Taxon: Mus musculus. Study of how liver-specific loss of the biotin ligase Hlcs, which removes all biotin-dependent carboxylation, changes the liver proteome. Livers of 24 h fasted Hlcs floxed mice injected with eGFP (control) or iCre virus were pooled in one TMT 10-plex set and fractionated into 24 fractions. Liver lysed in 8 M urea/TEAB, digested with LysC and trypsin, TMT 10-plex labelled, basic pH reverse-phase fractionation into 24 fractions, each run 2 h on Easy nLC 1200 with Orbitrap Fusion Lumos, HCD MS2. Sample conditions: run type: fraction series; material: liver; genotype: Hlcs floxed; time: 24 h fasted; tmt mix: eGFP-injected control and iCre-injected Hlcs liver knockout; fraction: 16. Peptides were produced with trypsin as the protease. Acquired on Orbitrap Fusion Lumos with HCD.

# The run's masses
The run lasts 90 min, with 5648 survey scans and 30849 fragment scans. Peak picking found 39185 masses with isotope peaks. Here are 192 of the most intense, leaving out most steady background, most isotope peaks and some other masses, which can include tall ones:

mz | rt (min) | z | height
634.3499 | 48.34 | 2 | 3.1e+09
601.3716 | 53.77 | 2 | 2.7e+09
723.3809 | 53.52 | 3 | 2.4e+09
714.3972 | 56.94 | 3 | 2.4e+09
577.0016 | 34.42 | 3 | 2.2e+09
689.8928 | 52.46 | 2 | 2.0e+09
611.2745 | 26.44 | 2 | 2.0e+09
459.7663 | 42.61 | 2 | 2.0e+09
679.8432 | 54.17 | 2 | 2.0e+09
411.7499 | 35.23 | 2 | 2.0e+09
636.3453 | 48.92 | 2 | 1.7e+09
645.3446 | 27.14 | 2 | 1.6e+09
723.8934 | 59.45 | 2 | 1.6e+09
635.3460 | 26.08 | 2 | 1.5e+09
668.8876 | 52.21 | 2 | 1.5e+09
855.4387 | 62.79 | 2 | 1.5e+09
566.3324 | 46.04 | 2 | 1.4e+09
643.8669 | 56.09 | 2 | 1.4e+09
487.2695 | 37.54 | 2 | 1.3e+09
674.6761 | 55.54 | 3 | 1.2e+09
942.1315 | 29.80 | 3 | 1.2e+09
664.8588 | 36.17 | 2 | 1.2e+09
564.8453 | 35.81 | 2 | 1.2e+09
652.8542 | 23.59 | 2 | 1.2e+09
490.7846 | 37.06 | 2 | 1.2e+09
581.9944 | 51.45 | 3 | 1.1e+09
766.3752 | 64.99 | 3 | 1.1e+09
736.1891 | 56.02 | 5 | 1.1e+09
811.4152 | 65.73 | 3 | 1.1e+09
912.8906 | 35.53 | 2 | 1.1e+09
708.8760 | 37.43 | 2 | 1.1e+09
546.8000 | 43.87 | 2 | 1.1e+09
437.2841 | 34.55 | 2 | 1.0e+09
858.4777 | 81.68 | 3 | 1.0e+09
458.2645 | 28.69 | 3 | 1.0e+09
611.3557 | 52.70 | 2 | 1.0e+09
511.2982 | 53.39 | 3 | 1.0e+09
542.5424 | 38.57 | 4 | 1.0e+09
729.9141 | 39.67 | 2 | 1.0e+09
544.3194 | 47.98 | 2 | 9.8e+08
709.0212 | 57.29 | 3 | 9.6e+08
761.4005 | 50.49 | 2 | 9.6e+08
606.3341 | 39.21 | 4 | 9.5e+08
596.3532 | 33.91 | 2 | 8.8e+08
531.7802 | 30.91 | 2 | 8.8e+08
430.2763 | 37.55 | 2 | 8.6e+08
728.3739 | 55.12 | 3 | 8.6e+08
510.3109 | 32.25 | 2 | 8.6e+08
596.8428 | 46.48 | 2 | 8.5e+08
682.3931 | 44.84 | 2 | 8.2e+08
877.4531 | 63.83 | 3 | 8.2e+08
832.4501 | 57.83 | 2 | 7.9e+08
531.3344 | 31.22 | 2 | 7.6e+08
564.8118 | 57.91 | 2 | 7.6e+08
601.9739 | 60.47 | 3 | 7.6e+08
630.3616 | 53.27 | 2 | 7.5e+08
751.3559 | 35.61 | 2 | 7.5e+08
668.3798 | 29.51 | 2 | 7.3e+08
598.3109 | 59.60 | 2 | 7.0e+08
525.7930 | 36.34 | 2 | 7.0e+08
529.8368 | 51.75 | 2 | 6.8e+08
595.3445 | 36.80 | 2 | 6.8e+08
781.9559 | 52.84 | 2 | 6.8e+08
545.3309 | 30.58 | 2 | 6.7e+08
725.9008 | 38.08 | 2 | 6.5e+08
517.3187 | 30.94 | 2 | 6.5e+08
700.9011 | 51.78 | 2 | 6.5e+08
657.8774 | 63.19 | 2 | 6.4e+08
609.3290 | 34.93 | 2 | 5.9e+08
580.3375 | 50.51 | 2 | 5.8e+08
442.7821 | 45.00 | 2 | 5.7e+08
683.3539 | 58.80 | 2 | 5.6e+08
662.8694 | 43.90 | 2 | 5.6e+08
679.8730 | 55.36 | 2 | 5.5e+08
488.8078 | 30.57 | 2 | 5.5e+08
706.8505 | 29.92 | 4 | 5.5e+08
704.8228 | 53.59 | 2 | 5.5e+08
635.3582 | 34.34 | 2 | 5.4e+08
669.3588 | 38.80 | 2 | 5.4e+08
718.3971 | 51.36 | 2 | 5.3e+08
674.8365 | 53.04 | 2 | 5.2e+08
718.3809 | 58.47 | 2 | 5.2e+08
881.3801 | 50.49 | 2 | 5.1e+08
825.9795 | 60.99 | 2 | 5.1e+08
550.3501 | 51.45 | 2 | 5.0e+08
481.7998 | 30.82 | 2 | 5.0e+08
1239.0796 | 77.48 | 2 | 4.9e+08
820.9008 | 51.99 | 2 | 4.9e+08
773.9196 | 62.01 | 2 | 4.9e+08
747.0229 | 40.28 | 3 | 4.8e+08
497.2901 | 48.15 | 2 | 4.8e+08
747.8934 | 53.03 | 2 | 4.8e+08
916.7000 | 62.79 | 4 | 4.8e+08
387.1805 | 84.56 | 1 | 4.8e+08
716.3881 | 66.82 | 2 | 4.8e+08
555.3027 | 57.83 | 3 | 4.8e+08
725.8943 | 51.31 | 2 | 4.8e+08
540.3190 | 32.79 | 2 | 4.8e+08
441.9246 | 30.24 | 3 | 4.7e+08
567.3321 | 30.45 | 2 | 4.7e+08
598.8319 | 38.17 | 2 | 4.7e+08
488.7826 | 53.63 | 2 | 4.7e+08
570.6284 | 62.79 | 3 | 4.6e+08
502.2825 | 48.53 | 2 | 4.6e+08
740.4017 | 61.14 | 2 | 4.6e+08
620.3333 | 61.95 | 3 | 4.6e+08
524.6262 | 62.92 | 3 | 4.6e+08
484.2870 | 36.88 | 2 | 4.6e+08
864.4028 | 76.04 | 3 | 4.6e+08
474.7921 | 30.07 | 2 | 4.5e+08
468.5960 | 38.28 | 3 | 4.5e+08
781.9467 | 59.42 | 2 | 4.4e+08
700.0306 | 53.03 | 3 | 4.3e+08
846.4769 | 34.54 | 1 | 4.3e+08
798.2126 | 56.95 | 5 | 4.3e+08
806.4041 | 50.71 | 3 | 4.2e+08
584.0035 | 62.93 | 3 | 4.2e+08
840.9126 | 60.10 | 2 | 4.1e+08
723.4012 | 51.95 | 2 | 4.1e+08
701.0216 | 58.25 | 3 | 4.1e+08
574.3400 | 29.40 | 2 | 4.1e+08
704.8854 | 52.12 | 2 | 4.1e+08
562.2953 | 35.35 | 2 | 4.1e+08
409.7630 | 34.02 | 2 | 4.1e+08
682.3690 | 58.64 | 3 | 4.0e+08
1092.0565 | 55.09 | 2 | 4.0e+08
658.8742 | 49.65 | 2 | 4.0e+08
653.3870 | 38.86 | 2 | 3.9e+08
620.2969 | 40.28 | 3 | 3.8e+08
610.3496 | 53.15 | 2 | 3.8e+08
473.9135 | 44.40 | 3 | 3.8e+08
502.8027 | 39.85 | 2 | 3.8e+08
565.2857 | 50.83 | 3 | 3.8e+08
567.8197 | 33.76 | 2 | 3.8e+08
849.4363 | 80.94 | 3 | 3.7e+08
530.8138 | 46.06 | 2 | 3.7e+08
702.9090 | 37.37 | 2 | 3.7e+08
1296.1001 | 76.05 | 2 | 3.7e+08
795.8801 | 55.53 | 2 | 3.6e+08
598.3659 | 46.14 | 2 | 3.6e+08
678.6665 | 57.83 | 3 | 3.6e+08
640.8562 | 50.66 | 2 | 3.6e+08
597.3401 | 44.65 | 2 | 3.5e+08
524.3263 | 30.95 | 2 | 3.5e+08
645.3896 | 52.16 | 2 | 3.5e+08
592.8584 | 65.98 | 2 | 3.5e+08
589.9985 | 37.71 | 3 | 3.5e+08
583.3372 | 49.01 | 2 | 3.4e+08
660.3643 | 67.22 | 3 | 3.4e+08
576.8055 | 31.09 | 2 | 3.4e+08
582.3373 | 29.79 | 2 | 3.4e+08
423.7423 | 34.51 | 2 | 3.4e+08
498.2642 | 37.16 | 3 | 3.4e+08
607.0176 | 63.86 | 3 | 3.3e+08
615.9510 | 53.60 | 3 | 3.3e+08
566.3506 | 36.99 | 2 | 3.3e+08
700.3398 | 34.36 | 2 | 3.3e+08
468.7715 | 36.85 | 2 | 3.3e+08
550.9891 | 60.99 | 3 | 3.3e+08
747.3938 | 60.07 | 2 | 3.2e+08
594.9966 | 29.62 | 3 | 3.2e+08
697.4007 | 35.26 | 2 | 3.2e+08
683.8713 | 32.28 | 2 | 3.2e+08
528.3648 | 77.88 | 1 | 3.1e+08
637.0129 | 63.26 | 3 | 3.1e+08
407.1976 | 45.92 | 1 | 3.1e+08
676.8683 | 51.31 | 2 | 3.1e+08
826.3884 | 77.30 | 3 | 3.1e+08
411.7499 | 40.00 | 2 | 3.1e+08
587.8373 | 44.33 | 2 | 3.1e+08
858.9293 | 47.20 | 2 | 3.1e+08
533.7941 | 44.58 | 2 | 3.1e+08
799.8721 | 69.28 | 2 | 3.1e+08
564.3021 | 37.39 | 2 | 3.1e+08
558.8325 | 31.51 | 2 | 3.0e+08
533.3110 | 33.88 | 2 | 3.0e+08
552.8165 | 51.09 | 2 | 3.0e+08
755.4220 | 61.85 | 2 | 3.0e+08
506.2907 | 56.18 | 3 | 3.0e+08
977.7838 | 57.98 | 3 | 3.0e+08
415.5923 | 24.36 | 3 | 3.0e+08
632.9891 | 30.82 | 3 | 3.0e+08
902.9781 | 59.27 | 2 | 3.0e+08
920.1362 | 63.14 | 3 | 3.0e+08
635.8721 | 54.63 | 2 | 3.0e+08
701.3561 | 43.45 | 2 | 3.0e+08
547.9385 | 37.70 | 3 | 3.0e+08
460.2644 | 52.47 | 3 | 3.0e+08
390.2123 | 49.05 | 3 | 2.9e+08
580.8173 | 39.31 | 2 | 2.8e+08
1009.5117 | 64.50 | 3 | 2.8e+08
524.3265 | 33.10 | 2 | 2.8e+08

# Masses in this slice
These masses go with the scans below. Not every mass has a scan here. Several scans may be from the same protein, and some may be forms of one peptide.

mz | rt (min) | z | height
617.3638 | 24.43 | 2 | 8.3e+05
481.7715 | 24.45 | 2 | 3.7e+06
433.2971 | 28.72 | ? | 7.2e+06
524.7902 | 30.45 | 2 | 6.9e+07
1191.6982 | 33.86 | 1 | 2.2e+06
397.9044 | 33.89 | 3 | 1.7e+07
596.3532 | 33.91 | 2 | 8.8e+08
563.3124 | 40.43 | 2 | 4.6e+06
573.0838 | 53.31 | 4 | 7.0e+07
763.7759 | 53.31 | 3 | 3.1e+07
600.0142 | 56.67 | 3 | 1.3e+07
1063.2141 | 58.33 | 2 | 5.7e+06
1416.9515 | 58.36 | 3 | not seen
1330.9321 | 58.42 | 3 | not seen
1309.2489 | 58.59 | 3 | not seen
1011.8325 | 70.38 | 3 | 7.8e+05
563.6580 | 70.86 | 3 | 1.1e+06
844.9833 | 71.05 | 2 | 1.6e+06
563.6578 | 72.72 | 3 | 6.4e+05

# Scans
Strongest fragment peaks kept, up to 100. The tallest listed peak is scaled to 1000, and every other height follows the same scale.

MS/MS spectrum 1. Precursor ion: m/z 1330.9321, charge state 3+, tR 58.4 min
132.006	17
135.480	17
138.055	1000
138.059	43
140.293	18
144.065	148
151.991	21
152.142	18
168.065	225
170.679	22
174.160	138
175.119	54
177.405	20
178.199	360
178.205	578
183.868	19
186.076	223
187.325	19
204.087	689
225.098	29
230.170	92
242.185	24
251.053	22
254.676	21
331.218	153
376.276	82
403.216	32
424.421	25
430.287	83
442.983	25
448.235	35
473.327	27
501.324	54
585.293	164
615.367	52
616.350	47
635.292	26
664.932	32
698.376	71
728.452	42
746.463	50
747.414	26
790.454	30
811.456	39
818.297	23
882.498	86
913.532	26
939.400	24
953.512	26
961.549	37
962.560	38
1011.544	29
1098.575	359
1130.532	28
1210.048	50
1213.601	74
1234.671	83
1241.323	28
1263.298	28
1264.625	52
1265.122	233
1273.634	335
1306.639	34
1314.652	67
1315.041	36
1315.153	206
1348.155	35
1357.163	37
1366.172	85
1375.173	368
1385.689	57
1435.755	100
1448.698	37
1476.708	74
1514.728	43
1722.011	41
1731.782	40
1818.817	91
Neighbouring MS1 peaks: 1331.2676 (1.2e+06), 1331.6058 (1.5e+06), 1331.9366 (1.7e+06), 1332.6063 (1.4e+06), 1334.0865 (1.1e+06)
Best candidate: [TMT6plex]-TVANLSGC[Carbamidomethyl]EATDSEALIHC[Carbamidomethyl]LR with an N-glycan of about 1445 Da, composition not settled
Chance of being right: 90%
Marked peaks: 138.055 = HexNAc fragment oxonium, 204.087 = HexNAc oxonium, 1375.173 = Y1(2+), 1098.575 = y9, 1273.634 = Y0(2+), 168.065 = HexNAc-2H2O oxonium, 186.076 = HexNAc-H2O oxonium, 585.293 = y4, 331.218 = b1, 144.065 = HexNAc fragment oxonium, 230.170 = cleaved tag, 1818.817 = y16, 882.498 = y7, 430.287 = b2, 1476.708 = Y2(2+), 1213.601 = y10, 698.376 = y5, 1314.652 = y11, 1385.689 = y12, 175.119 = y1, 501.324 = b3, 615.367 = b4, 1514.728 = y13, 728.452 = b5, 1731.782 = y15, 811.456 = y6, 1448.698 = b12, 448.235 = y3, 1011.544 = y8, 473.327 = a3

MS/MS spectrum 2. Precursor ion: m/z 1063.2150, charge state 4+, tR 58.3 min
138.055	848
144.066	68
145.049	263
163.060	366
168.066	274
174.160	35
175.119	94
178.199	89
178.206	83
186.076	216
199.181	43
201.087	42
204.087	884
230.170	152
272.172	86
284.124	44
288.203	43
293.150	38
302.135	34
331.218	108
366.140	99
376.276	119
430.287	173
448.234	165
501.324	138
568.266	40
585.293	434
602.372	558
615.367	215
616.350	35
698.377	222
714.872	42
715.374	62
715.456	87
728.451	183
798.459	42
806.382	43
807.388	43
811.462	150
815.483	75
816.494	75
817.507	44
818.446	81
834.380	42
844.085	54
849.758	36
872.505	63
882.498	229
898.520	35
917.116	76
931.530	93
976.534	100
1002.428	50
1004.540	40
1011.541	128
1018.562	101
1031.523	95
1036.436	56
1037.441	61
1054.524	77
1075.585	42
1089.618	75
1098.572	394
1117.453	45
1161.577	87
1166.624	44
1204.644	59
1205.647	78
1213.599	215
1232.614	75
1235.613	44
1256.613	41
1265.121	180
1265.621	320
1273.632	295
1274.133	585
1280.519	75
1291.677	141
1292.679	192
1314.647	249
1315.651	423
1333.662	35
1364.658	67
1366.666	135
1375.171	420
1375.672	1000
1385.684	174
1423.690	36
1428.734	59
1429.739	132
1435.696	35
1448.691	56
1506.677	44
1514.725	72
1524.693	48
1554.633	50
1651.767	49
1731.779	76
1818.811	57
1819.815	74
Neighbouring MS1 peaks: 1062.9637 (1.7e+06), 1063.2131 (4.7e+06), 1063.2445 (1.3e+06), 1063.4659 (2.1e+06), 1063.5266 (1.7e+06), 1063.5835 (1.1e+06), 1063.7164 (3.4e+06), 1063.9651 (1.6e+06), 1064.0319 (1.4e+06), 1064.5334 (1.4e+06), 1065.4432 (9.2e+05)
Best candidate: [TMT6plex]-TVAN[Glycan:HexNAc2Hex8]LSGC[Carbamidomethyl]EATDSEALIHC[Carbamidomethyl]LR isolated at M+1
Chance of being right: 90%
Marked peaks: 1375.672 = Y1(2+) 13C, 204.087 = HexNAc oxonium, 138.055 = HexNAc fragment oxonium, 1274.133 = Y0(2+) 13C, 585.293 = y4, 1315.651 = b11-H2O, 1375.171 = Y1(2+), 1098.572 = y9, 1273.632 = Y0(2+), 168.066 = HexNAc-2H2O oxonium, 1314.647 = y11, 882.498 = y7, 698.377 = y5, 186.076 = HexNAc-H2O oxonium, 615.367 = b4, 1213.599 = y10, 728.451 = b5, 1385.684 = y12, 430.287 = b2, 448.234 = y3, 230.170 = cleaved tag, 811.462 = y6, 501.324 = b3, 1011.541 = y8, 331.218 = b1, 366.140 = HexHexNAc oxonium, 175.119 = y1, 1161.577 = b9, 917.116 = Y1(3+), 1731.779 = y15, 1232.614 = b10, 815.483 = b6, 1819.815 = y16 13C, 1514.725 = y13, 144.066 = HexNAc fragment oxonium, 872.505 = b7, 1818.811 = y16, 1448.691 = b12, 284.124 = int EAT-H2O, 288.203 = y2, 201.087 = int EA, 798.459 = b6-NH3, 568.266 = y4-NH3, 293.150 = y4(2+), 1333.662 = b11, 302.135 = int EAT

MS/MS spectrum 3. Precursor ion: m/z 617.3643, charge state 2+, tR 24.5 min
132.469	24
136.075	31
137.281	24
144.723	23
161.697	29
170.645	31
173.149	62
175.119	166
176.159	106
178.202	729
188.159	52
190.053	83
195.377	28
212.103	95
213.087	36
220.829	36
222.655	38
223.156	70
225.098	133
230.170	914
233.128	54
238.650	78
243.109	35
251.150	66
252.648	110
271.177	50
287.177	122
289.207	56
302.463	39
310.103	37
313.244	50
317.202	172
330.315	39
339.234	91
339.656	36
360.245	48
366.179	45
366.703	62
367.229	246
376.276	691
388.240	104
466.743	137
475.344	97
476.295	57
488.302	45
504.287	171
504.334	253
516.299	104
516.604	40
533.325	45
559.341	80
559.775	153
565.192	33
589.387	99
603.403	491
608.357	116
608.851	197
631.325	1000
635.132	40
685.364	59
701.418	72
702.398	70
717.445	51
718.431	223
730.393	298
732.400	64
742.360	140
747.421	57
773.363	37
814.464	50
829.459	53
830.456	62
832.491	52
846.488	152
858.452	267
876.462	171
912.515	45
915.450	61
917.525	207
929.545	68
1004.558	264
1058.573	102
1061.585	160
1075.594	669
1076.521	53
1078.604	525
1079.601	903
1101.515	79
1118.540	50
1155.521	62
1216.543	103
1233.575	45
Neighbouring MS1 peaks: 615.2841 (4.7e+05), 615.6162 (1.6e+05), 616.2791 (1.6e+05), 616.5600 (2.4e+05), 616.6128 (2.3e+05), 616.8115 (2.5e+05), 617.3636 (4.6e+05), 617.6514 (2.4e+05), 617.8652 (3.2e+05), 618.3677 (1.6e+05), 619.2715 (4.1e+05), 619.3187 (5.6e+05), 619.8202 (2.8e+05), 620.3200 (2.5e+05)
Best candidate: [TMT6plex]-SAQDVQK[TMT6plex]
Chance of being right: 99%
Marked peaks: 631.325 = b4, 230.170 = cleaved tag, 376.276 = y1, 603.403 = y3, 730.393 = b5, 858.452 = b6, 504.334 = y2, 718.431 = y4, 917.525 = y6, 608.851 = prec-NH3(2+), 317.202 = b1, 846.488 = y5, 608.357 = prec-H2O(2+), 516.299 = b3, 388.240 = b2, 702.398 = a5, 830.456 = a6, 289.207 = a1, 829.459 = y5-NH3, 360.245 = a2, 488.302 = a3

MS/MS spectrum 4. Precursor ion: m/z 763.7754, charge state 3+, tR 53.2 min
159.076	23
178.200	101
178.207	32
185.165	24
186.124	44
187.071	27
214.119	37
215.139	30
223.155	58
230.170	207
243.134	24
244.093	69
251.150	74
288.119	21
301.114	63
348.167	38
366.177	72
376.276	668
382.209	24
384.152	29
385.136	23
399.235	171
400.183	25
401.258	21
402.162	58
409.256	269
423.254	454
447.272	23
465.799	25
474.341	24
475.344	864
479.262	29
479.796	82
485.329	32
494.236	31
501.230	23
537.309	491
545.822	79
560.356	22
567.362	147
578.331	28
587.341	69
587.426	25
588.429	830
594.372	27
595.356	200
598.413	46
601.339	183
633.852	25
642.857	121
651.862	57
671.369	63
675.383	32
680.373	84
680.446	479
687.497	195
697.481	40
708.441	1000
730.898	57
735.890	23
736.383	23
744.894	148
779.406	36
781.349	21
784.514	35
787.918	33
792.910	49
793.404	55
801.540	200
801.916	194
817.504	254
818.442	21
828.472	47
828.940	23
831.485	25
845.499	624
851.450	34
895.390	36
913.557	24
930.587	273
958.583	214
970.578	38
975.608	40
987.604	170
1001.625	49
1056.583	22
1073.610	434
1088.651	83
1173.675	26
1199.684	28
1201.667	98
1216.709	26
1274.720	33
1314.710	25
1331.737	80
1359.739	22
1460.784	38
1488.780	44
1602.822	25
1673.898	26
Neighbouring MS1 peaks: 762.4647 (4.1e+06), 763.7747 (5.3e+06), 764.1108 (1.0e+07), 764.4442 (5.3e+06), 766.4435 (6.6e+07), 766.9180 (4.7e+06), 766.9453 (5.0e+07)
Best candidate: LERPVIHIDQTGENVIVK[TMT6plex]
Chance of being right: 99%
Marked peaks: 708.441 = b6, 475.344 = y2, 588.429 = y3, 376.276 = y1, 845.499 = b7, 537.309 = b9(2+), 680.446 = a6, 423.254 = b7(2+), 1073.610 = b9, 930.587 = y6, 817.504 = a7, 958.583 = b8, 230.170 = cleaved tag, 801.540 = y5, 595.356 = b5, 687.497 = y4, 801.916 = b14(2+), 601.339 = b10(2+), 399.235 = b3, 987.604 = y7, 744.894 = b13(2+), 567.362 = a5, 642.857 = b11-H2O(2+), 1201.667 = b10, 680.373 = b12(2+), 1088.651 = y8, 479.796 = b8(2+), 1331.737 = y10, 251.150 = int IH, 366.177 = int HID, 244.093 = int DQ, 671.369 = b12-H2O(2+), 301.114 = int GEN, 402.162 = int DQTG, 223.155 = int IH-CO, 651.862 = b11(2+), 793.404 = b14-NH3(2+), 792.910 = b14-H2O(2+), 828.472 = b7-NH3, 1488.780 = b13, 186.124 = int NV-CO, 970.578 = y7-NH3, 1460.784 = a13, 214.119 = int NV, 784.514 = y5-NH3, 851.450 = b15(2+), 675.383 = int PVIHID, 494.236 = int HIDQ, 215.139 = a2, 479.262 = b4-NH3, 1199.684 = y9-NH3, 578.331 = b5-NH3, 187.071 = int GE, 1173.675 = a10, 1216.709 = y9, 465.799 = y6(2+), 1602.822 = b14, 1314.710 = y10-NH3, 400.183 = int GENV, 913.557 = y6-NH3, 382.209 = b3-NH3, 243.134 = b2, 736.383 = b13-NH3(2+), 447.272 = int PVIH, 159.076 = int TG, 735.890 = b13-H2O(2+), 1359.739 = b12, 560.356 = int PVIHI, 1056.583 = b9-NH3, 288.119 = int TGE

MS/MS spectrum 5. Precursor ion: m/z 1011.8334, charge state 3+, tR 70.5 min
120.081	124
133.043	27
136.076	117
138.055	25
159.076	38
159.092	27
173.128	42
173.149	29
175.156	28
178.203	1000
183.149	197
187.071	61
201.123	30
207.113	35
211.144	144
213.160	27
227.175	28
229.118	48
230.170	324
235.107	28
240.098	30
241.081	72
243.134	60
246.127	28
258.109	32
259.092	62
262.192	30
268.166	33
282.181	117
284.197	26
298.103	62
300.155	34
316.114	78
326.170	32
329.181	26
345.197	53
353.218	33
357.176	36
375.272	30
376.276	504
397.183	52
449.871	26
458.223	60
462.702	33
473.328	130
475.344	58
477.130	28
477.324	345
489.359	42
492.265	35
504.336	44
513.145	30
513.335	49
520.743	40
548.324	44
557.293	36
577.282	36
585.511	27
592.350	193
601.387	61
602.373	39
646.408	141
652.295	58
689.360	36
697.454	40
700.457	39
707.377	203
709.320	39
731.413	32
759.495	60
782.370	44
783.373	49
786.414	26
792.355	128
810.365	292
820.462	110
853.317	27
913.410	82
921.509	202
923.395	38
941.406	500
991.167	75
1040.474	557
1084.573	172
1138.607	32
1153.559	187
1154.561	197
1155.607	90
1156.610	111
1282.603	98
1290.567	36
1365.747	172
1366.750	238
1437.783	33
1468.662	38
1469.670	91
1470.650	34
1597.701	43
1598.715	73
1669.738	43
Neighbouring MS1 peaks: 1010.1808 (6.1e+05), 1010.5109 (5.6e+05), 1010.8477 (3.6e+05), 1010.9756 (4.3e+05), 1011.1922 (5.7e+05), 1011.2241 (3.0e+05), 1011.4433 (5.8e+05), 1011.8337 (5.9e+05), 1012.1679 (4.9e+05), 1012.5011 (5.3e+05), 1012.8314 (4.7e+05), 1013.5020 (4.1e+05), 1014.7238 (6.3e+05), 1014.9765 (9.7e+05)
Best candidate: [TMT6plex]-DFC[Carbamidomethyl]GTMVIEGEEAPIAYTLDDTK[TMT6plex]
Chance of being right: 99%
Marked peaks: 1040.474 = b7, 376.276 = y1, 941.406 = b6, 477.324 = y2, 230.170 = cleaved tag, 810.365 = b5, 1366.750 = y10 13C, 707.377 = y4, 921.509 = y6, 1154.561 = b8 13C, 183.149 = int PI-CO, 592.350 = y3, 1153.559 = b8, 1084.573 = y7, 1365.747 = y10, 211.144 = int PI, 792.355 = b5-H2O, 120.081 = imm. F, 282.181 = int API, 136.076 = imm. Y, 1156.610 = y8 13C, 820.462 = y5, 1282.603 = b9, 1155.607 = y8, 913.410 = a6, 316.114 = int EGE, 1598.715 = b12 13C, 241.081 = int EE-H2O, 259.092 = int EE, 298.103 = int EGE-H2O, 187.071 = int EG, 243.134 = int IE, 652.295 = b3, 345.197 = b1, 229.118 = int LD, 782.370 = a5, 1597.701 = b12, 709.320 = b4, 923.395 = b6-H2O, 159.076 = int GT, 1468.662 = b11, 689.360 = y4-H2O, 492.265 = b2, 207.113 = int AY-CO, 300.155 = int IEG, 353.218 = int APIA, 201.123 = int LD-CO, 235.107 = int AY, 133.043 = imm. C(cam), 213.160 = int VI

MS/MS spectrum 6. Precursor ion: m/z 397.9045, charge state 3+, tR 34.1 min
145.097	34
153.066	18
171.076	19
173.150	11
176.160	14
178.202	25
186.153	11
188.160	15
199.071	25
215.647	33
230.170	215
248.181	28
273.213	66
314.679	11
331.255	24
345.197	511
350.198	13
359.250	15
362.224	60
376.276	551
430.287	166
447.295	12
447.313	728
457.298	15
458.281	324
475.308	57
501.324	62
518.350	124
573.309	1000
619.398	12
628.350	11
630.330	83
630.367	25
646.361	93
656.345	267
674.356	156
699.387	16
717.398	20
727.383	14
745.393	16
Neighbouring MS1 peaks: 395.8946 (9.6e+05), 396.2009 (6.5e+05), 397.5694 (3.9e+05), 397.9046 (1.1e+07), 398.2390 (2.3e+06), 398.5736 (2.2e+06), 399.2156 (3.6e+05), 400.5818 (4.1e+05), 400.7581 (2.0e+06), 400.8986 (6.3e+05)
Best candidate: [TMT6plex]-DIDTAAK[TMT6plex]
Chance of being right: 99%
Marked peaks: 573.309 = b3, 447.313 = y2, 376.276 = y1, 345.197 = b1, 458.281 = b2, 656.345 = b4-H2O, 230.170 = cleaved tag, 430.287 = a2, 674.356 = b4, 518.350 = y3, 646.361 = a4, 501.324 = y3-NH3, 215.647 = y2-NH3(2+), 717.398 = y5-NH3, 745.393 = b5, 359.250 = y1-NH3, 727.383 = b5-H2O, 619.398 = y4

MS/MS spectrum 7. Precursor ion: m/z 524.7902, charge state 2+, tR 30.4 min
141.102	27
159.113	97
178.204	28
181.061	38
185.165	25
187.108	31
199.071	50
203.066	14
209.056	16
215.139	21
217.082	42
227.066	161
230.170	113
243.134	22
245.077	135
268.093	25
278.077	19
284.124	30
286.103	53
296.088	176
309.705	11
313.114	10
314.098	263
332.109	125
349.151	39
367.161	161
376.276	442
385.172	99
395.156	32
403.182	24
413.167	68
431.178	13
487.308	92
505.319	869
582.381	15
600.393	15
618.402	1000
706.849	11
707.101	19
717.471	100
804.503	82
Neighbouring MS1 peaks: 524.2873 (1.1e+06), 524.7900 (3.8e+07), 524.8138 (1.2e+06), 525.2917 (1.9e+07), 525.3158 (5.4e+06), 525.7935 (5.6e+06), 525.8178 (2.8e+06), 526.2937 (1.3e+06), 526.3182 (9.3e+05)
Best candidate: SEDVLEK[TMT6plex]
Chance of being right: 75%
Marked peaks: 618.402 = y3, 505.319 = y2, 376.276 = y1, 314.098 = b3-H2O, 227.066 = int ED-H2O, 245.077 = int ED, 332.109 = b3, 230.170 = cleaved tag, 717.471 = y4, 487.308 = y2-H2O, 413.167 = b4-H2O, 199.071 = b2-H2O, 217.082 = b2, 403.182 = a4, 243.134 = int LE, 215.139 = int LE-CO, 600.393 = y3-H2O, 431.178 = b4

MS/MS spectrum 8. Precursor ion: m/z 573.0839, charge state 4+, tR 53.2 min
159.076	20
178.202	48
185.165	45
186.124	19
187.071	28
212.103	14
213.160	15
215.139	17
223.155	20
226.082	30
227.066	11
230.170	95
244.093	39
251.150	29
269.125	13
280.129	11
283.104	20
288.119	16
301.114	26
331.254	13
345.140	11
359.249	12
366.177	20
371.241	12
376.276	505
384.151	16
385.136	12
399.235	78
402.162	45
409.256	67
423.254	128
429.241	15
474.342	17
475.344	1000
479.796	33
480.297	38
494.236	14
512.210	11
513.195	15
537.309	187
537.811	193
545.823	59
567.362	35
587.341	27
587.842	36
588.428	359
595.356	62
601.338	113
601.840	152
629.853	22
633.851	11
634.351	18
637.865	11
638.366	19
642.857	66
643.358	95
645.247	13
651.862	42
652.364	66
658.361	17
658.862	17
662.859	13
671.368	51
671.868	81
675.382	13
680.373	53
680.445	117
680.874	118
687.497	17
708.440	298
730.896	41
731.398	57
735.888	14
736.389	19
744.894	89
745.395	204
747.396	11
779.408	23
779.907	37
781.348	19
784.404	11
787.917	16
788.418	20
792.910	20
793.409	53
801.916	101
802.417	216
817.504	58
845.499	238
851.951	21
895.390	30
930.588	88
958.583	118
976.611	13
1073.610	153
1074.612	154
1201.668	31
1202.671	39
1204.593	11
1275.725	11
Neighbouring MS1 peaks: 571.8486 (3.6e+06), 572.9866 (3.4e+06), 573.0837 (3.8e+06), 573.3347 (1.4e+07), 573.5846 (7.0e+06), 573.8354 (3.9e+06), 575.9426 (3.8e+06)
The same neutral mass as scan 4, at another charge and at about the same time. The peaks in common include that scan's b12(2+), b13(2+), b14(2+), y1, y2, y3, y4 and y6.
Best candidate: LERPVIHIDQTGENVIVK[TMT6plex]
Chance of being right: 99%
Marked peaks: 475.344 = y2, 376.276 = y1, 588.428 = y3, 708.440 = b6, 845.499 = b7, 537.811 = b9(2+) 13C, 537.309 = b9(2+), 1074.612 = b9 13C, 1073.610 = b9, 601.840 = b10(2+) 13C, 423.254 = b7(2+), 958.583 = b8, 680.445 = a6, 601.338 = b10(2+), 801.916 = b14(2+), 230.170 = cleaved tag, 643.358 = b11-H2O(2+) 13C, 744.894 = b13(2+), 930.588 = y6, 671.868 = b12-H2O(2+) 13C, 399.235 = b3, 642.857 = b11-H2O(2+), 652.364 = b11(2+) 13C, 595.356 = b5, 817.504 = a7, 680.373 = b12(2+), 793.409 = b14-NH3(2+), 671.368 = b12-H2O(2+), 185.165 = int VI-CO, 402.162 = int DQTG, 651.862 = b11(2+), 244.093 = int DQ, 1202.671 = b10 13C, 480.297 = b8(2+) 13C, 567.362 = a5, 479.796 = b8(2+), 1201.668 = b10, 251.150 = int IH, 187.071 = int GE, 301.114 = int GEN, 223.155 = int IH-CO, 283.104 = int GEN-H2O, 792.910 = b14-H2O(2+), 366.177 = int HID, 159.076 = int TG, 736.389 = b13-H2O(2+) 13C, 687.497 = y4, 215.139 = a2, 288.119 = int TGE, 213.160 = int VI, 735.888 = b13-H2O(2+), 494.236 = int HIDQ, 675.382 = int PVIHID, 371.241 = a3, 359.249 = y1-NH3, 345.140 = int DQT

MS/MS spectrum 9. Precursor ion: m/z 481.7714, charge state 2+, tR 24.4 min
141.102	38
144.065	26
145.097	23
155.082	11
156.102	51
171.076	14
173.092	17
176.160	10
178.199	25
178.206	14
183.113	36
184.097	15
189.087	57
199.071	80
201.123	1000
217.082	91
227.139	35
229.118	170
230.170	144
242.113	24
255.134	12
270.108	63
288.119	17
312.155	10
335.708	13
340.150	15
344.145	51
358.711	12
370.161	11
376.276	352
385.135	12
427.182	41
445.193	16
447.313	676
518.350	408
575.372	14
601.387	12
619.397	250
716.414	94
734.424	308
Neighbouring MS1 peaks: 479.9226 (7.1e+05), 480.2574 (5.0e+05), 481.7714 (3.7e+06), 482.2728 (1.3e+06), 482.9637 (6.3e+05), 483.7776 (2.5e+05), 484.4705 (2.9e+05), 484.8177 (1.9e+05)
Relative to scan 6, this peptide measures about 229.16 Da lighter. Recurring here: scan 6's y1, y2, y3 and y4. Moved by the same mass: scan 6's b2 to 229.118, b3 to 344.145, b4 to 445.193.
Best candidate: DIDTAAK[TMT6plex]
Chance of being right: 98%
Marked peaks: 201.123 = a2, 447.313 = y2, 518.350 = y3, 376.276 = y1, 734.424 = y5, 619.397 = y4, 229.118 = b2, 230.170 = cleaved tag, 716.414 = y5-H2O, 217.082 = int DT, 199.071 = int DT-H2O, 270.108 = int DTA-H2O, 189.087 = int DT-CO, 344.145 = b3, 427.182 = b4-H2O, 145.097 = int TA-CO, 173.092 = int TA, 288.119 = int DTA, 445.193 = b4, 358.711 = y5-H2O(2+), 601.387 = y4-H2O, 155.082 = int TA-H2O

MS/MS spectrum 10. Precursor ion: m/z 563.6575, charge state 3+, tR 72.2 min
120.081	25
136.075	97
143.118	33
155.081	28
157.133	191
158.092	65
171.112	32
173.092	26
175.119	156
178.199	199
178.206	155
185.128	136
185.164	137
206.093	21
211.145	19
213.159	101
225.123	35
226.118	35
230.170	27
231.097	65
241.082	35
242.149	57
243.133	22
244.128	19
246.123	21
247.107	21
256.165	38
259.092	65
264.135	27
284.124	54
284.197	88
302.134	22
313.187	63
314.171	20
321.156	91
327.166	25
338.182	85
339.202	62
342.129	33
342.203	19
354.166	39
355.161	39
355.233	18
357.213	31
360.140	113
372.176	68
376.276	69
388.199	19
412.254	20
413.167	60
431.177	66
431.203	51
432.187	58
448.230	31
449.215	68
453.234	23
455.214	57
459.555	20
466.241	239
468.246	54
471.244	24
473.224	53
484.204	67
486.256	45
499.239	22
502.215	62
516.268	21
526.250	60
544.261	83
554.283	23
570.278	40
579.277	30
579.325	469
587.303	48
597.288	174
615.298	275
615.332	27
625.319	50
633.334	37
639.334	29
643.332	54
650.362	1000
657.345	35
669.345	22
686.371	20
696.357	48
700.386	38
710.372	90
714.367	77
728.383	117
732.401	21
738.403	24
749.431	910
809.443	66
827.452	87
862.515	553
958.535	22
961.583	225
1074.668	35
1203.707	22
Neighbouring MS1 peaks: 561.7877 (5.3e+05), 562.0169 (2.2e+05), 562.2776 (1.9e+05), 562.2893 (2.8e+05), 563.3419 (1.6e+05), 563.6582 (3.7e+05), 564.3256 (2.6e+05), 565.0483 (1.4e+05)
Best candidate: LAATEEIVIVAIQYR
Chance of being right: 99%
Marked peaks: 650.362 = y5, 749.431 = y6, 862.515 = y7, 579.325 = y4, 615.298 = b6, 466.241 = y3, 961.583 = y8, 157.133 = a2, 597.288 = b6-H2O, 175.119 = y1, 185.164 = int IV-CO, 185.128 = b2, 728.383 = b7, 360.140 = int TEE, 213.159 = int IV, 136.075 = imm. Y, 321.156 = y2-NH3, 710.372 = b7-H2O, 284.197 = int IVA, 827.452 = b8, 338.182 = y2, 372.176 = int EEI, 449.215 = y3-NH3, 809.443 = b8-H2O, 431.177 = int ATEE, 259.092 = int EE, 231.097 = int TE, 158.092 = y1-NH3, 313.187 = int AIQ, 339.202 = b4-H2O, 242.149 = int IQ, 468.246 = b5-H2O, 284.124 = int ATE-H2O, 473.224 = int TEEI, 587.303 = a6, 486.256 = b5, 354.166 = int EEI-H2O, 700.386 = a7, 256.165 = b3, 633.334 = y5-NH3, 226.118 = int AAT-H2O, 225.123 = int EI-H2O, 241.082 = int EE-H2O, 1074.668 = y9, 143.118 = int VA-CO, 342.129 = int TEE-H2O, 171.112 = int VA, 357.213 = b4, 448.230 = y3-H2O, 155.081 = int AT-H2O, 173.092 = int AT, 471.244 = int EEIV, 243.133 = int EI, 302.134 = int ATE, 1203.707 = y10, 732.401 = y6-NH3, 412.254 = int VAIQ, 342.203 = int EIV, 244.128 = int AAT

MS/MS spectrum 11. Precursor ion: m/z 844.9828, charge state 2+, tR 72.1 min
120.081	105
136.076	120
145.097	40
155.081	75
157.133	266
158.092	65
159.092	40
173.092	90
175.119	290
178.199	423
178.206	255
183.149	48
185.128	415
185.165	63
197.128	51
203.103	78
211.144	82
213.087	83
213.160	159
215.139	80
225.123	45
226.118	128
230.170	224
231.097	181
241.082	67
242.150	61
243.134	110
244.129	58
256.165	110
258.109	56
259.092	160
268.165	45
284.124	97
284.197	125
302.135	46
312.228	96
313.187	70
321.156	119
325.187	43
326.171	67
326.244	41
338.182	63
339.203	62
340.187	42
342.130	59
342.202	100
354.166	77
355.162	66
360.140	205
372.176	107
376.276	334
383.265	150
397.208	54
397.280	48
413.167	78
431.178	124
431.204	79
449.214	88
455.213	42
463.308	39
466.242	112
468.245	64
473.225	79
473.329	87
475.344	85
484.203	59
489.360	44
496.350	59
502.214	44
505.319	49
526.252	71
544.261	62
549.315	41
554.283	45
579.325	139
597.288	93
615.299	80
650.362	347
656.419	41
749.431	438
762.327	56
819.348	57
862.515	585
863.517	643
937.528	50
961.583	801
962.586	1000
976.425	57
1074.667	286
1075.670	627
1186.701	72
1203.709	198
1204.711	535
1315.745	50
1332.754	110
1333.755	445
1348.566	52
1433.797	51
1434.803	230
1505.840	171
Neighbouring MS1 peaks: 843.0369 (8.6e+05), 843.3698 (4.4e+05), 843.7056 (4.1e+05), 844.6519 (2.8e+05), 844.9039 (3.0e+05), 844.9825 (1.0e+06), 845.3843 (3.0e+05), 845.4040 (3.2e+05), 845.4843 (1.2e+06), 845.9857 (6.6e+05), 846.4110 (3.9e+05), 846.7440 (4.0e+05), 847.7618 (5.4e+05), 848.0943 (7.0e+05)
Same neutral mass as scan 10, at another charge and at about the same time. The peaks in common include that scan's y3, y4, y5, y6, y7, y8, y9 and y10.
Best candidate: LAATEEIVIVAIQYR
Chance of being right: 99%
Marked peaks: 961.583 = y8, 863.517 = y7 13C, 862.515 = y7, 749.431 = y6, 185.128 = b2, 650.362 = y5, 175.119 = y1, 1074.667 = y9, 157.133 = a2, 360.140 = int TEE, 1203.709 = y10, 383.265 = int VIVA, 579.325 = y4, 226.118 = int AAT-H2O, 284.197 = int IVA, 431.178 = int ATEE, 136.076 = imm. Y, 321.156 = y2-NH3, 466.242 = y3, 1332.754 = y11, 256.165 = b3, 372.176 = int EEI, 342.202 = int EIV, 284.124 = int ATE-H2O, 312.228 = int VIV, 597.288 = b6-H2O, 449.214 = y3-NH3, 615.299 = b6, 473.225 = int TEEI, 354.166 = int EEI-H2O, 313.187 = int AIQ, 158.092 = y1-NH3, 468.245 = b5-H2O, 338.182 = y2, 339.203 = b4-H2O, 342.130 = int TEE-H2O, 244.129 = int AAT, 1433.797 = y12, 397.280 = int IVAI, 302.135 = int ATE, 326.244 = int IVI

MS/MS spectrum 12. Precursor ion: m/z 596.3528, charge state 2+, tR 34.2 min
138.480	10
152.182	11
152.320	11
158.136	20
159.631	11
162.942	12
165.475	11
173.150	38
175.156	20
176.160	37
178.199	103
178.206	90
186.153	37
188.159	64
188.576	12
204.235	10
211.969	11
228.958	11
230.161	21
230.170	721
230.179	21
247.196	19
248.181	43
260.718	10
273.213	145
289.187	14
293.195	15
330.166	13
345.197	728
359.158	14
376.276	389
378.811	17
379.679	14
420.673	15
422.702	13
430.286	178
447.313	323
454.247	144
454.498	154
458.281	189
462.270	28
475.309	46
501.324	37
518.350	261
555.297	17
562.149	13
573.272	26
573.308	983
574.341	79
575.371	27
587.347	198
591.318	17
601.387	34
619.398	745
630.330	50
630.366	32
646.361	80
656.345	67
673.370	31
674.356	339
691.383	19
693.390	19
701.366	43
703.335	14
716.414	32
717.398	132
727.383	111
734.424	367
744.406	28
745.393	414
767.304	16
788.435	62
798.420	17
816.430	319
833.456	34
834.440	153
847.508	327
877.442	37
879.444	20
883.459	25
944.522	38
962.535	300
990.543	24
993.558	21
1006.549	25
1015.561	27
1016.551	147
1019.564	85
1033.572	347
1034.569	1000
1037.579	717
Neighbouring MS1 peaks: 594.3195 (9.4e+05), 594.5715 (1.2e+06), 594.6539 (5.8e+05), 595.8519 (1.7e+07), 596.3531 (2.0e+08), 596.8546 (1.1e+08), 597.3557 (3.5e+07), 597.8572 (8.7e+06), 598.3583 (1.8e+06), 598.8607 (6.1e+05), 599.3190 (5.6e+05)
The same neutral mass as scan 6, at another charge and at about the same time. Shared peaks include that scan's b2, b3, b4, b5, y1, y2, y3 and y4.
Best candidate: [TMT6plex]-DIDTAAK[TMT6plex]
Chance of being right: 99%
Marked peaks: 573.308 = b3, 619.398 = y4, 345.197 = b1, 230.170 = cleaved tag, 745.393 = b5, 376.276 = y1, 734.424 = y5, 674.356 = b4, 847.508 = y6, 447.313 = y2, 816.430 = b6, 518.350 = y3, 587.347 = prec-H2O(2+), 458.281 = b2, 430.286 = a2, 717.398 = y5-NH3, 727.383 = b5-H2O, 646.361 = a4, 656.345 = b4-H2O, 788.435 = a6, 501.324 = y3-NH3, 601.387 = y4-H2O, 716.414 = y5-H2O, 798.420 = b6-H2O, 555.297 = b3-H2O, 359.158 = int DTAA, 330.166 = int IDT

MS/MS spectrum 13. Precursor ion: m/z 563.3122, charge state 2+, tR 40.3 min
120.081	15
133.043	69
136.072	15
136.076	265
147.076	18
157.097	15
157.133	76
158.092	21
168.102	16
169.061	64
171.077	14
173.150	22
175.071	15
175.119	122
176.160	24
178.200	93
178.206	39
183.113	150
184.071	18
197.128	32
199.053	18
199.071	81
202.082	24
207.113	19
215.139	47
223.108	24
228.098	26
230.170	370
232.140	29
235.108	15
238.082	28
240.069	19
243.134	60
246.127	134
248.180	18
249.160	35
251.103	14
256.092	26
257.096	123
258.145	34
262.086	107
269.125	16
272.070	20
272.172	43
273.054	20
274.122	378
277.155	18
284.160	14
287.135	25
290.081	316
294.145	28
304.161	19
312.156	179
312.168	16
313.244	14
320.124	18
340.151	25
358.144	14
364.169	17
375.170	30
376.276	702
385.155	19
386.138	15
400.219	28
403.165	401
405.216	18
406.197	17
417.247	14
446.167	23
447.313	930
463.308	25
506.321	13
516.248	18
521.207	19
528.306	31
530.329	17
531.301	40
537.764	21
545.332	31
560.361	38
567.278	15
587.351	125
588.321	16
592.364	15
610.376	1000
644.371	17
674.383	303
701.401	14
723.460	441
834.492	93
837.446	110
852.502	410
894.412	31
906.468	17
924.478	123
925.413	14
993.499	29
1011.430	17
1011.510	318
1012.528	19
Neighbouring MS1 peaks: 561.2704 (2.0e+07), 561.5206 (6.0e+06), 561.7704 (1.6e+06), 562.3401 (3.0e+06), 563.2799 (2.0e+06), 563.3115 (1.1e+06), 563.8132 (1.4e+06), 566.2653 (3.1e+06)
Best candidate: LC[Carbamidomethyl]ELYAK[TMT6plex]
Chance of being right: 98%
Marked peaks: 610.376 = y3, 447.313 = y2, 376.276 = y1, 723.460 = y4, 852.502 = y5, 403.165 = b3, 274.122 = b2, 230.170 = cleaved tag, 290.081 = int C[Carbamidomethyl]E, 136.076 = imm. Y, 246.127 = a2, 262.086 = int C[Carbamidomethyl]E-CO, 834.492 = y5-H2O, 133.043 = imm. C(cam), 243.134 = int EL, 215.139 = int EL-CO, 249.160 = int LY-CO, 375.170 = a3, 272.070 = int C[Carbamidomethyl]E-H2O, 207.113 = int YA-CO, 385.155 = b3-H2O, 1012.528 = y6, 516.248 = b4, 277.155 = int LY, 406.197 = int ELY, 235.108 = int YA, 592.364 = y3-H2O

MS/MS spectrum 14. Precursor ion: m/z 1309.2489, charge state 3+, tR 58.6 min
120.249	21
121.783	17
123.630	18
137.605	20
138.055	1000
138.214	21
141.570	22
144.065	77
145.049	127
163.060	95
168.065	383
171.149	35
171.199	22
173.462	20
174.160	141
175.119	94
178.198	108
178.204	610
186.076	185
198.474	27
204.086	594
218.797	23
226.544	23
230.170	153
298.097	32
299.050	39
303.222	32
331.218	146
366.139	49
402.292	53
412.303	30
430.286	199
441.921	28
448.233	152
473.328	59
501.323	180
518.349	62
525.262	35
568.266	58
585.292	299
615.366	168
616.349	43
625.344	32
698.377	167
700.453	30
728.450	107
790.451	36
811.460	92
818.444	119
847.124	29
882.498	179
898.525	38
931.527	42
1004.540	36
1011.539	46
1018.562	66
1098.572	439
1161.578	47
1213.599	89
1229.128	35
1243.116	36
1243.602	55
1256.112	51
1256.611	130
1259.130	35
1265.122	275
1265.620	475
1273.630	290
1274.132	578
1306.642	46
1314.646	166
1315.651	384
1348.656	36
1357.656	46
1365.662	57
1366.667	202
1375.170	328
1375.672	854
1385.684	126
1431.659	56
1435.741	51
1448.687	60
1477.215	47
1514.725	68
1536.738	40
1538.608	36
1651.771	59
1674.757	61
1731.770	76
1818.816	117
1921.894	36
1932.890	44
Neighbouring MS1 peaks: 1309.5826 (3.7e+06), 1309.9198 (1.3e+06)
Best candidate: [TMT6plex]-TVAN[Glycan:HexNAc2Hex6]LSGC[Carbamidomethyl]EATDSEALIHC[Carbamidomethyl]LR isolated at M+1
Chance of being right: 90%
Marked peaks: 138.055 = HexNAc fragment oxonium, 1375.672 = Y1(2+) 13C, 204.086 = HexNAc oxonium, 1274.132 = Y0(2+) 13C, 1098.572 = y9, 1315.651 = b11-H2O, 168.065 = HexNAc-2H2O oxonium, 1375.170 = Y1(2+), 585.292 = y4, 1273.630 = Y0(2+), 430.286 = b2, 186.076 = HexNAc-H2O oxonium, 501.323 = b3, 882.498 = y7, 615.366 = b4, 698.377 = y5, 1314.646 = y11, 230.170 = cleaved tag, 448.233 = y3, 331.218 = b1, 1385.684 = y12, 1818.816 = y16, 728.450 = b5, 175.119 = y1, 811.460 = y6, 1213.599 = y10, 144.065 = HexNAc fragment oxonium, 1731.770 = y15, 1514.725 = y13, 1674.757 = y14, 1448.687 = b12, 473.328 = a3, 568.266 = y4-NH3, 1431.659 = b12-NH3, 402.292 = a2, 366.139 = HexHexNAc oxonium, 1161.578 = b9, 1011.539 = y8, 303.222 = a1, 298.097 = int HC[Carbamidomethyl], 700.453 = a5

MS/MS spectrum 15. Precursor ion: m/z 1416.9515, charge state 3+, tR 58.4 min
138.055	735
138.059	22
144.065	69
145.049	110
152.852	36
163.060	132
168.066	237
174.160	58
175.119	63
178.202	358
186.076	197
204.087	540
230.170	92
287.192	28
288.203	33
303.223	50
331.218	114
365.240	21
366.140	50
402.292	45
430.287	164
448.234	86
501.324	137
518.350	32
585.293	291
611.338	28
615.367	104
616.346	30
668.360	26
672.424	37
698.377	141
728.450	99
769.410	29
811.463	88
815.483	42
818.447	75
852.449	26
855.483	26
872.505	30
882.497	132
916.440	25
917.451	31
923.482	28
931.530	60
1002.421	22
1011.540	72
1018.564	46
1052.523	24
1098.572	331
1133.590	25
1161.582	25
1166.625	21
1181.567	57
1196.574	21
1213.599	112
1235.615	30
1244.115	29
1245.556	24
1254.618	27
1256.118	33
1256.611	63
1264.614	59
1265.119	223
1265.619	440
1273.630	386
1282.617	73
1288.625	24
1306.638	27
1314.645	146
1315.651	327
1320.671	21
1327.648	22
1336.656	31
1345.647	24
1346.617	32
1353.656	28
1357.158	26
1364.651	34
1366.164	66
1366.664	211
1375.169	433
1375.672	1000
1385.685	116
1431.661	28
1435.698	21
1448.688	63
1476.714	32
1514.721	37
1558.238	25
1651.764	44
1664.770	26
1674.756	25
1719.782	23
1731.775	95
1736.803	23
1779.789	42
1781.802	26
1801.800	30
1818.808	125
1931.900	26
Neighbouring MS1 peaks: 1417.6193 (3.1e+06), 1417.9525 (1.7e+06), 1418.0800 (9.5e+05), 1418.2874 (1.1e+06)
Best candidate: [TMT6plex]-TVAN[Glycan:HexNAc2Hex8]LSGC[Carbamidomethyl]EATDSEALIHC[Carbamidomethyl]LR
Chance of being right: 90%
Marked peaks: 1375.672 = Y1(2+) 13C, 138.055 = HexNAc fragment oxonium, 204.087 = HexNAc oxonium, 1375.169 = Y1(2+), 1273.630 = Y0(2+), 1098.572 = y9, 1315.651 = b11-H2O, 585.293 = y4, 168.066 = HexNAc-2H2O oxonium, 186.076 = HexNAc-H2O oxonium, 430.287 = b2, 1314.645 = y11, 698.377 = y5, 501.324 = b3, 882.497 = y7, 1818.808 = y16, 1385.685 = y12, 331.218 = b1, 1213.599 = y10, 615.367 = b4, 728.450 = b5, 1731.775 = y15, 230.170 = cleaved tag, 811.463 = y6, 448.234 = y3, 1011.540 = y8, 144.065 = HexNAc fragment oxonium, 1448.688 = b12, 175.119 = y1, 366.140 = HexHexNAc oxonium, 303.223 = a1, 402.292 = a2, 815.483 = b6, 1514.721 = y13, 288.203 = y2, 1476.714 = Y2(2+), 1801.800 = y16-NH3, 872.505 = b7, 1431.661 = b12-NH3, 855.483 = b7-NH3, 1931.900 = y17, 1664.770 = b14, 1674.756 = y14, 1133.590 = a9, 1161.582 = b9, 1719.782 = Y5(2+), 1196.574 = y10-NH3

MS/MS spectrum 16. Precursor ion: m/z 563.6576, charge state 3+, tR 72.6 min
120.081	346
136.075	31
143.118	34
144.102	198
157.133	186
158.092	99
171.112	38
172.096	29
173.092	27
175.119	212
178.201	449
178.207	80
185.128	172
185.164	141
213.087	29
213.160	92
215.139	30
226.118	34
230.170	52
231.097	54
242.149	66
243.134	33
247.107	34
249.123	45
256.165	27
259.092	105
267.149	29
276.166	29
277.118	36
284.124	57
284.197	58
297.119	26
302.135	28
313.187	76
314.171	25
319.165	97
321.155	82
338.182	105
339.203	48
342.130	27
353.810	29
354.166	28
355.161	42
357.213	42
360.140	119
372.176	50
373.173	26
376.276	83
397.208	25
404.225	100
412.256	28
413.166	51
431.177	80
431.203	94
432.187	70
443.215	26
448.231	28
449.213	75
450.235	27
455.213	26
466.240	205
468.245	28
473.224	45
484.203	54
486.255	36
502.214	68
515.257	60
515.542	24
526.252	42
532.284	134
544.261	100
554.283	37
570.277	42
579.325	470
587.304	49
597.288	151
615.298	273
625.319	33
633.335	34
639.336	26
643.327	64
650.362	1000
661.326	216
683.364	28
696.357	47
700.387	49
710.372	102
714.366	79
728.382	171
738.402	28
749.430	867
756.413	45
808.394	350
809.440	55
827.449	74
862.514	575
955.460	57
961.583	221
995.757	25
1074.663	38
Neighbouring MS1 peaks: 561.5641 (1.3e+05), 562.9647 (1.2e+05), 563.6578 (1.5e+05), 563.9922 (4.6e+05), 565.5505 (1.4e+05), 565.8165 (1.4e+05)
The same neutral mass as scan 11, in a different charge state and at about the same time. The peaks in common include that scan's y2, y3, y4, y5, y6, y7, y8 and y9.
Best candidate: LAATEEIVIVAIQYR
Chance of being right: 99%
Marked peaks: 650.362 = y5, 749.430 = y6, 862.514 = y7, 579.325 = y4, 615.298 = b6, 961.583 = y8, 175.119 = y1, 466.240 = y3, 157.133 = a2, 185.128 = b2, 728.382 = b7, 597.288 = b6-H2O, 185.164 = int IV-CO, 360.140 = int TEE, 338.182 = y2, 259.092 = int EE, 710.372 = b7-H2O, 158.092 = y1-NH3, 213.160 = int IV, 321.155 = y2-NH3, 431.177 = int ATEE, 313.187 = int AIQ, 449.213 = y3-NH3, 827.449 = b8, 242.149 = int IQ, 284.197 = int IVA, 284.124 = int ATE-H2O, 809.440 = b8-H2O, 231.097 = int TE, 372.176 = int EEI, 587.304 = a6, 700.387 = a7, 339.203 = b4-H2O, 473.224 = int TEEI, 357.213 = b4, 1074.663 = y9, 171.112 = int VA, 486.255 = b5, 143.118 = int VA-CO, 633.335 = y5-NH3, 243.134 = int EI, 136.075 = imm. Y, 215.139 = int EI-CO, 213.087 = int TE-H2O, 412.256 = int VAIQ, 468.245 = b5-H2O, 448.231 = y3-H2O, 354.166 = int EEI-H2O, 302.135 = int ATE, 256.165 = b3, 173.092 = int AT, 342.130 = int TEE-H2O, 373.173 = int AATE

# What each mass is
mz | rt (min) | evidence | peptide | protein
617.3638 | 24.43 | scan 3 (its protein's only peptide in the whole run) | [TMT6plex]-SAQDVQK[TMT6plex] | Setdb1 (rests on one peptide)
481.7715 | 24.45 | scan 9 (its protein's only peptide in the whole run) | DIDTAAK[TMT6plex] | Atp5mc1 (or a close relative) (rests on one peptide)
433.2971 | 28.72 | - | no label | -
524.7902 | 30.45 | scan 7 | SEDVLEK[TMT6plex] (uncertain) | -
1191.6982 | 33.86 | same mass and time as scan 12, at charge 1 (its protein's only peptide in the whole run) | [TMT6plex]-DIDTAAK[TMT6plex] | Atp5mc1 (or a close relative) (rests on one peptide)
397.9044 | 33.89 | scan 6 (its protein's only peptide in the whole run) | [TMT6plex]-DIDTAAK[TMT6plex] | Atp5mc1 (or a close relative) (rests on one peptide)
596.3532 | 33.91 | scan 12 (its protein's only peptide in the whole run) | [TMT6plex]-DIDTAAK[TMT6plex] | Atp5mc1 (or a close relative) (rests on one peptide)
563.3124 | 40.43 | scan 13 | LC[Carbamidomethyl]ELYAK[TMT6plex] | Maob (or a close relative)
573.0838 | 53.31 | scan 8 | LERPVIHIDQTGENVIVK[TMT6plex] | Maob
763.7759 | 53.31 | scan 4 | LERPVIHIDQTGENVIVK[TMT6plex] | Maob
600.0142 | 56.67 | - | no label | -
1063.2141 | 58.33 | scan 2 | [TMT6plex]-TVAN[Glycan:HexNAc2Hex8]LSGC[Carbamidomethyl]EATDSEALIHC[Carbamidomethyl]LR isolated at M+1 | Ces2a
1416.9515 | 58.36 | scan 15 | [TMT6plex]-TVAN[Glycan:HexNAc2Hex8]LSGC[Carbamidomethyl]EATDSEALIHC[Carbamidomethyl]LR | Ces2a
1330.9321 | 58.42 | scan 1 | [TMT6plex]-TVANLSGC[Carbamidomethyl]EATDSEALIHC[Carbamidomethyl]LR, glycosylated (about 1445 Da of glycan, composition uncertain) | Ces2a
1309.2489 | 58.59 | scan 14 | [TMT6plex]-TVAN[Glycan:HexNAc2Hex6]LSGC[Carbamidomethyl]EATDSEALIHC[Carbamidomethyl]LR isolated at M+1 | Ces2a
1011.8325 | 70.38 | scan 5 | [TMT6plex]-DFC[Carbamidomethyl]GTMVIEGEEAPIAYTLDDTK[TMT6plex] | Maob
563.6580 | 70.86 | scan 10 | LAATEEIVIVAIQYR | Ces2a
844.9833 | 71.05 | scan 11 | LAATEEIVIVAIQYR | Ces2a
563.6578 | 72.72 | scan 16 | LAATEEIVIVAIQYR | Ces2a

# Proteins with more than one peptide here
- Scans 1, 2, 10, 11, 14, 15 and 16: 2 peptides of Pyrethroid hydrolase Ces2a (Ces2a, Q8QZR3). These scans cover residues 163-177 and 272-292 of its 558 residues.
- Scans 4, 5, 8 and 13: 3 peptides of Amine oxidase [flavin-containing] B (Maob, Q8BW75). These scans cover residues 231-248, 310-332 and 364-370 of its 520 residues. 1 of the peptides could also come from a close relative.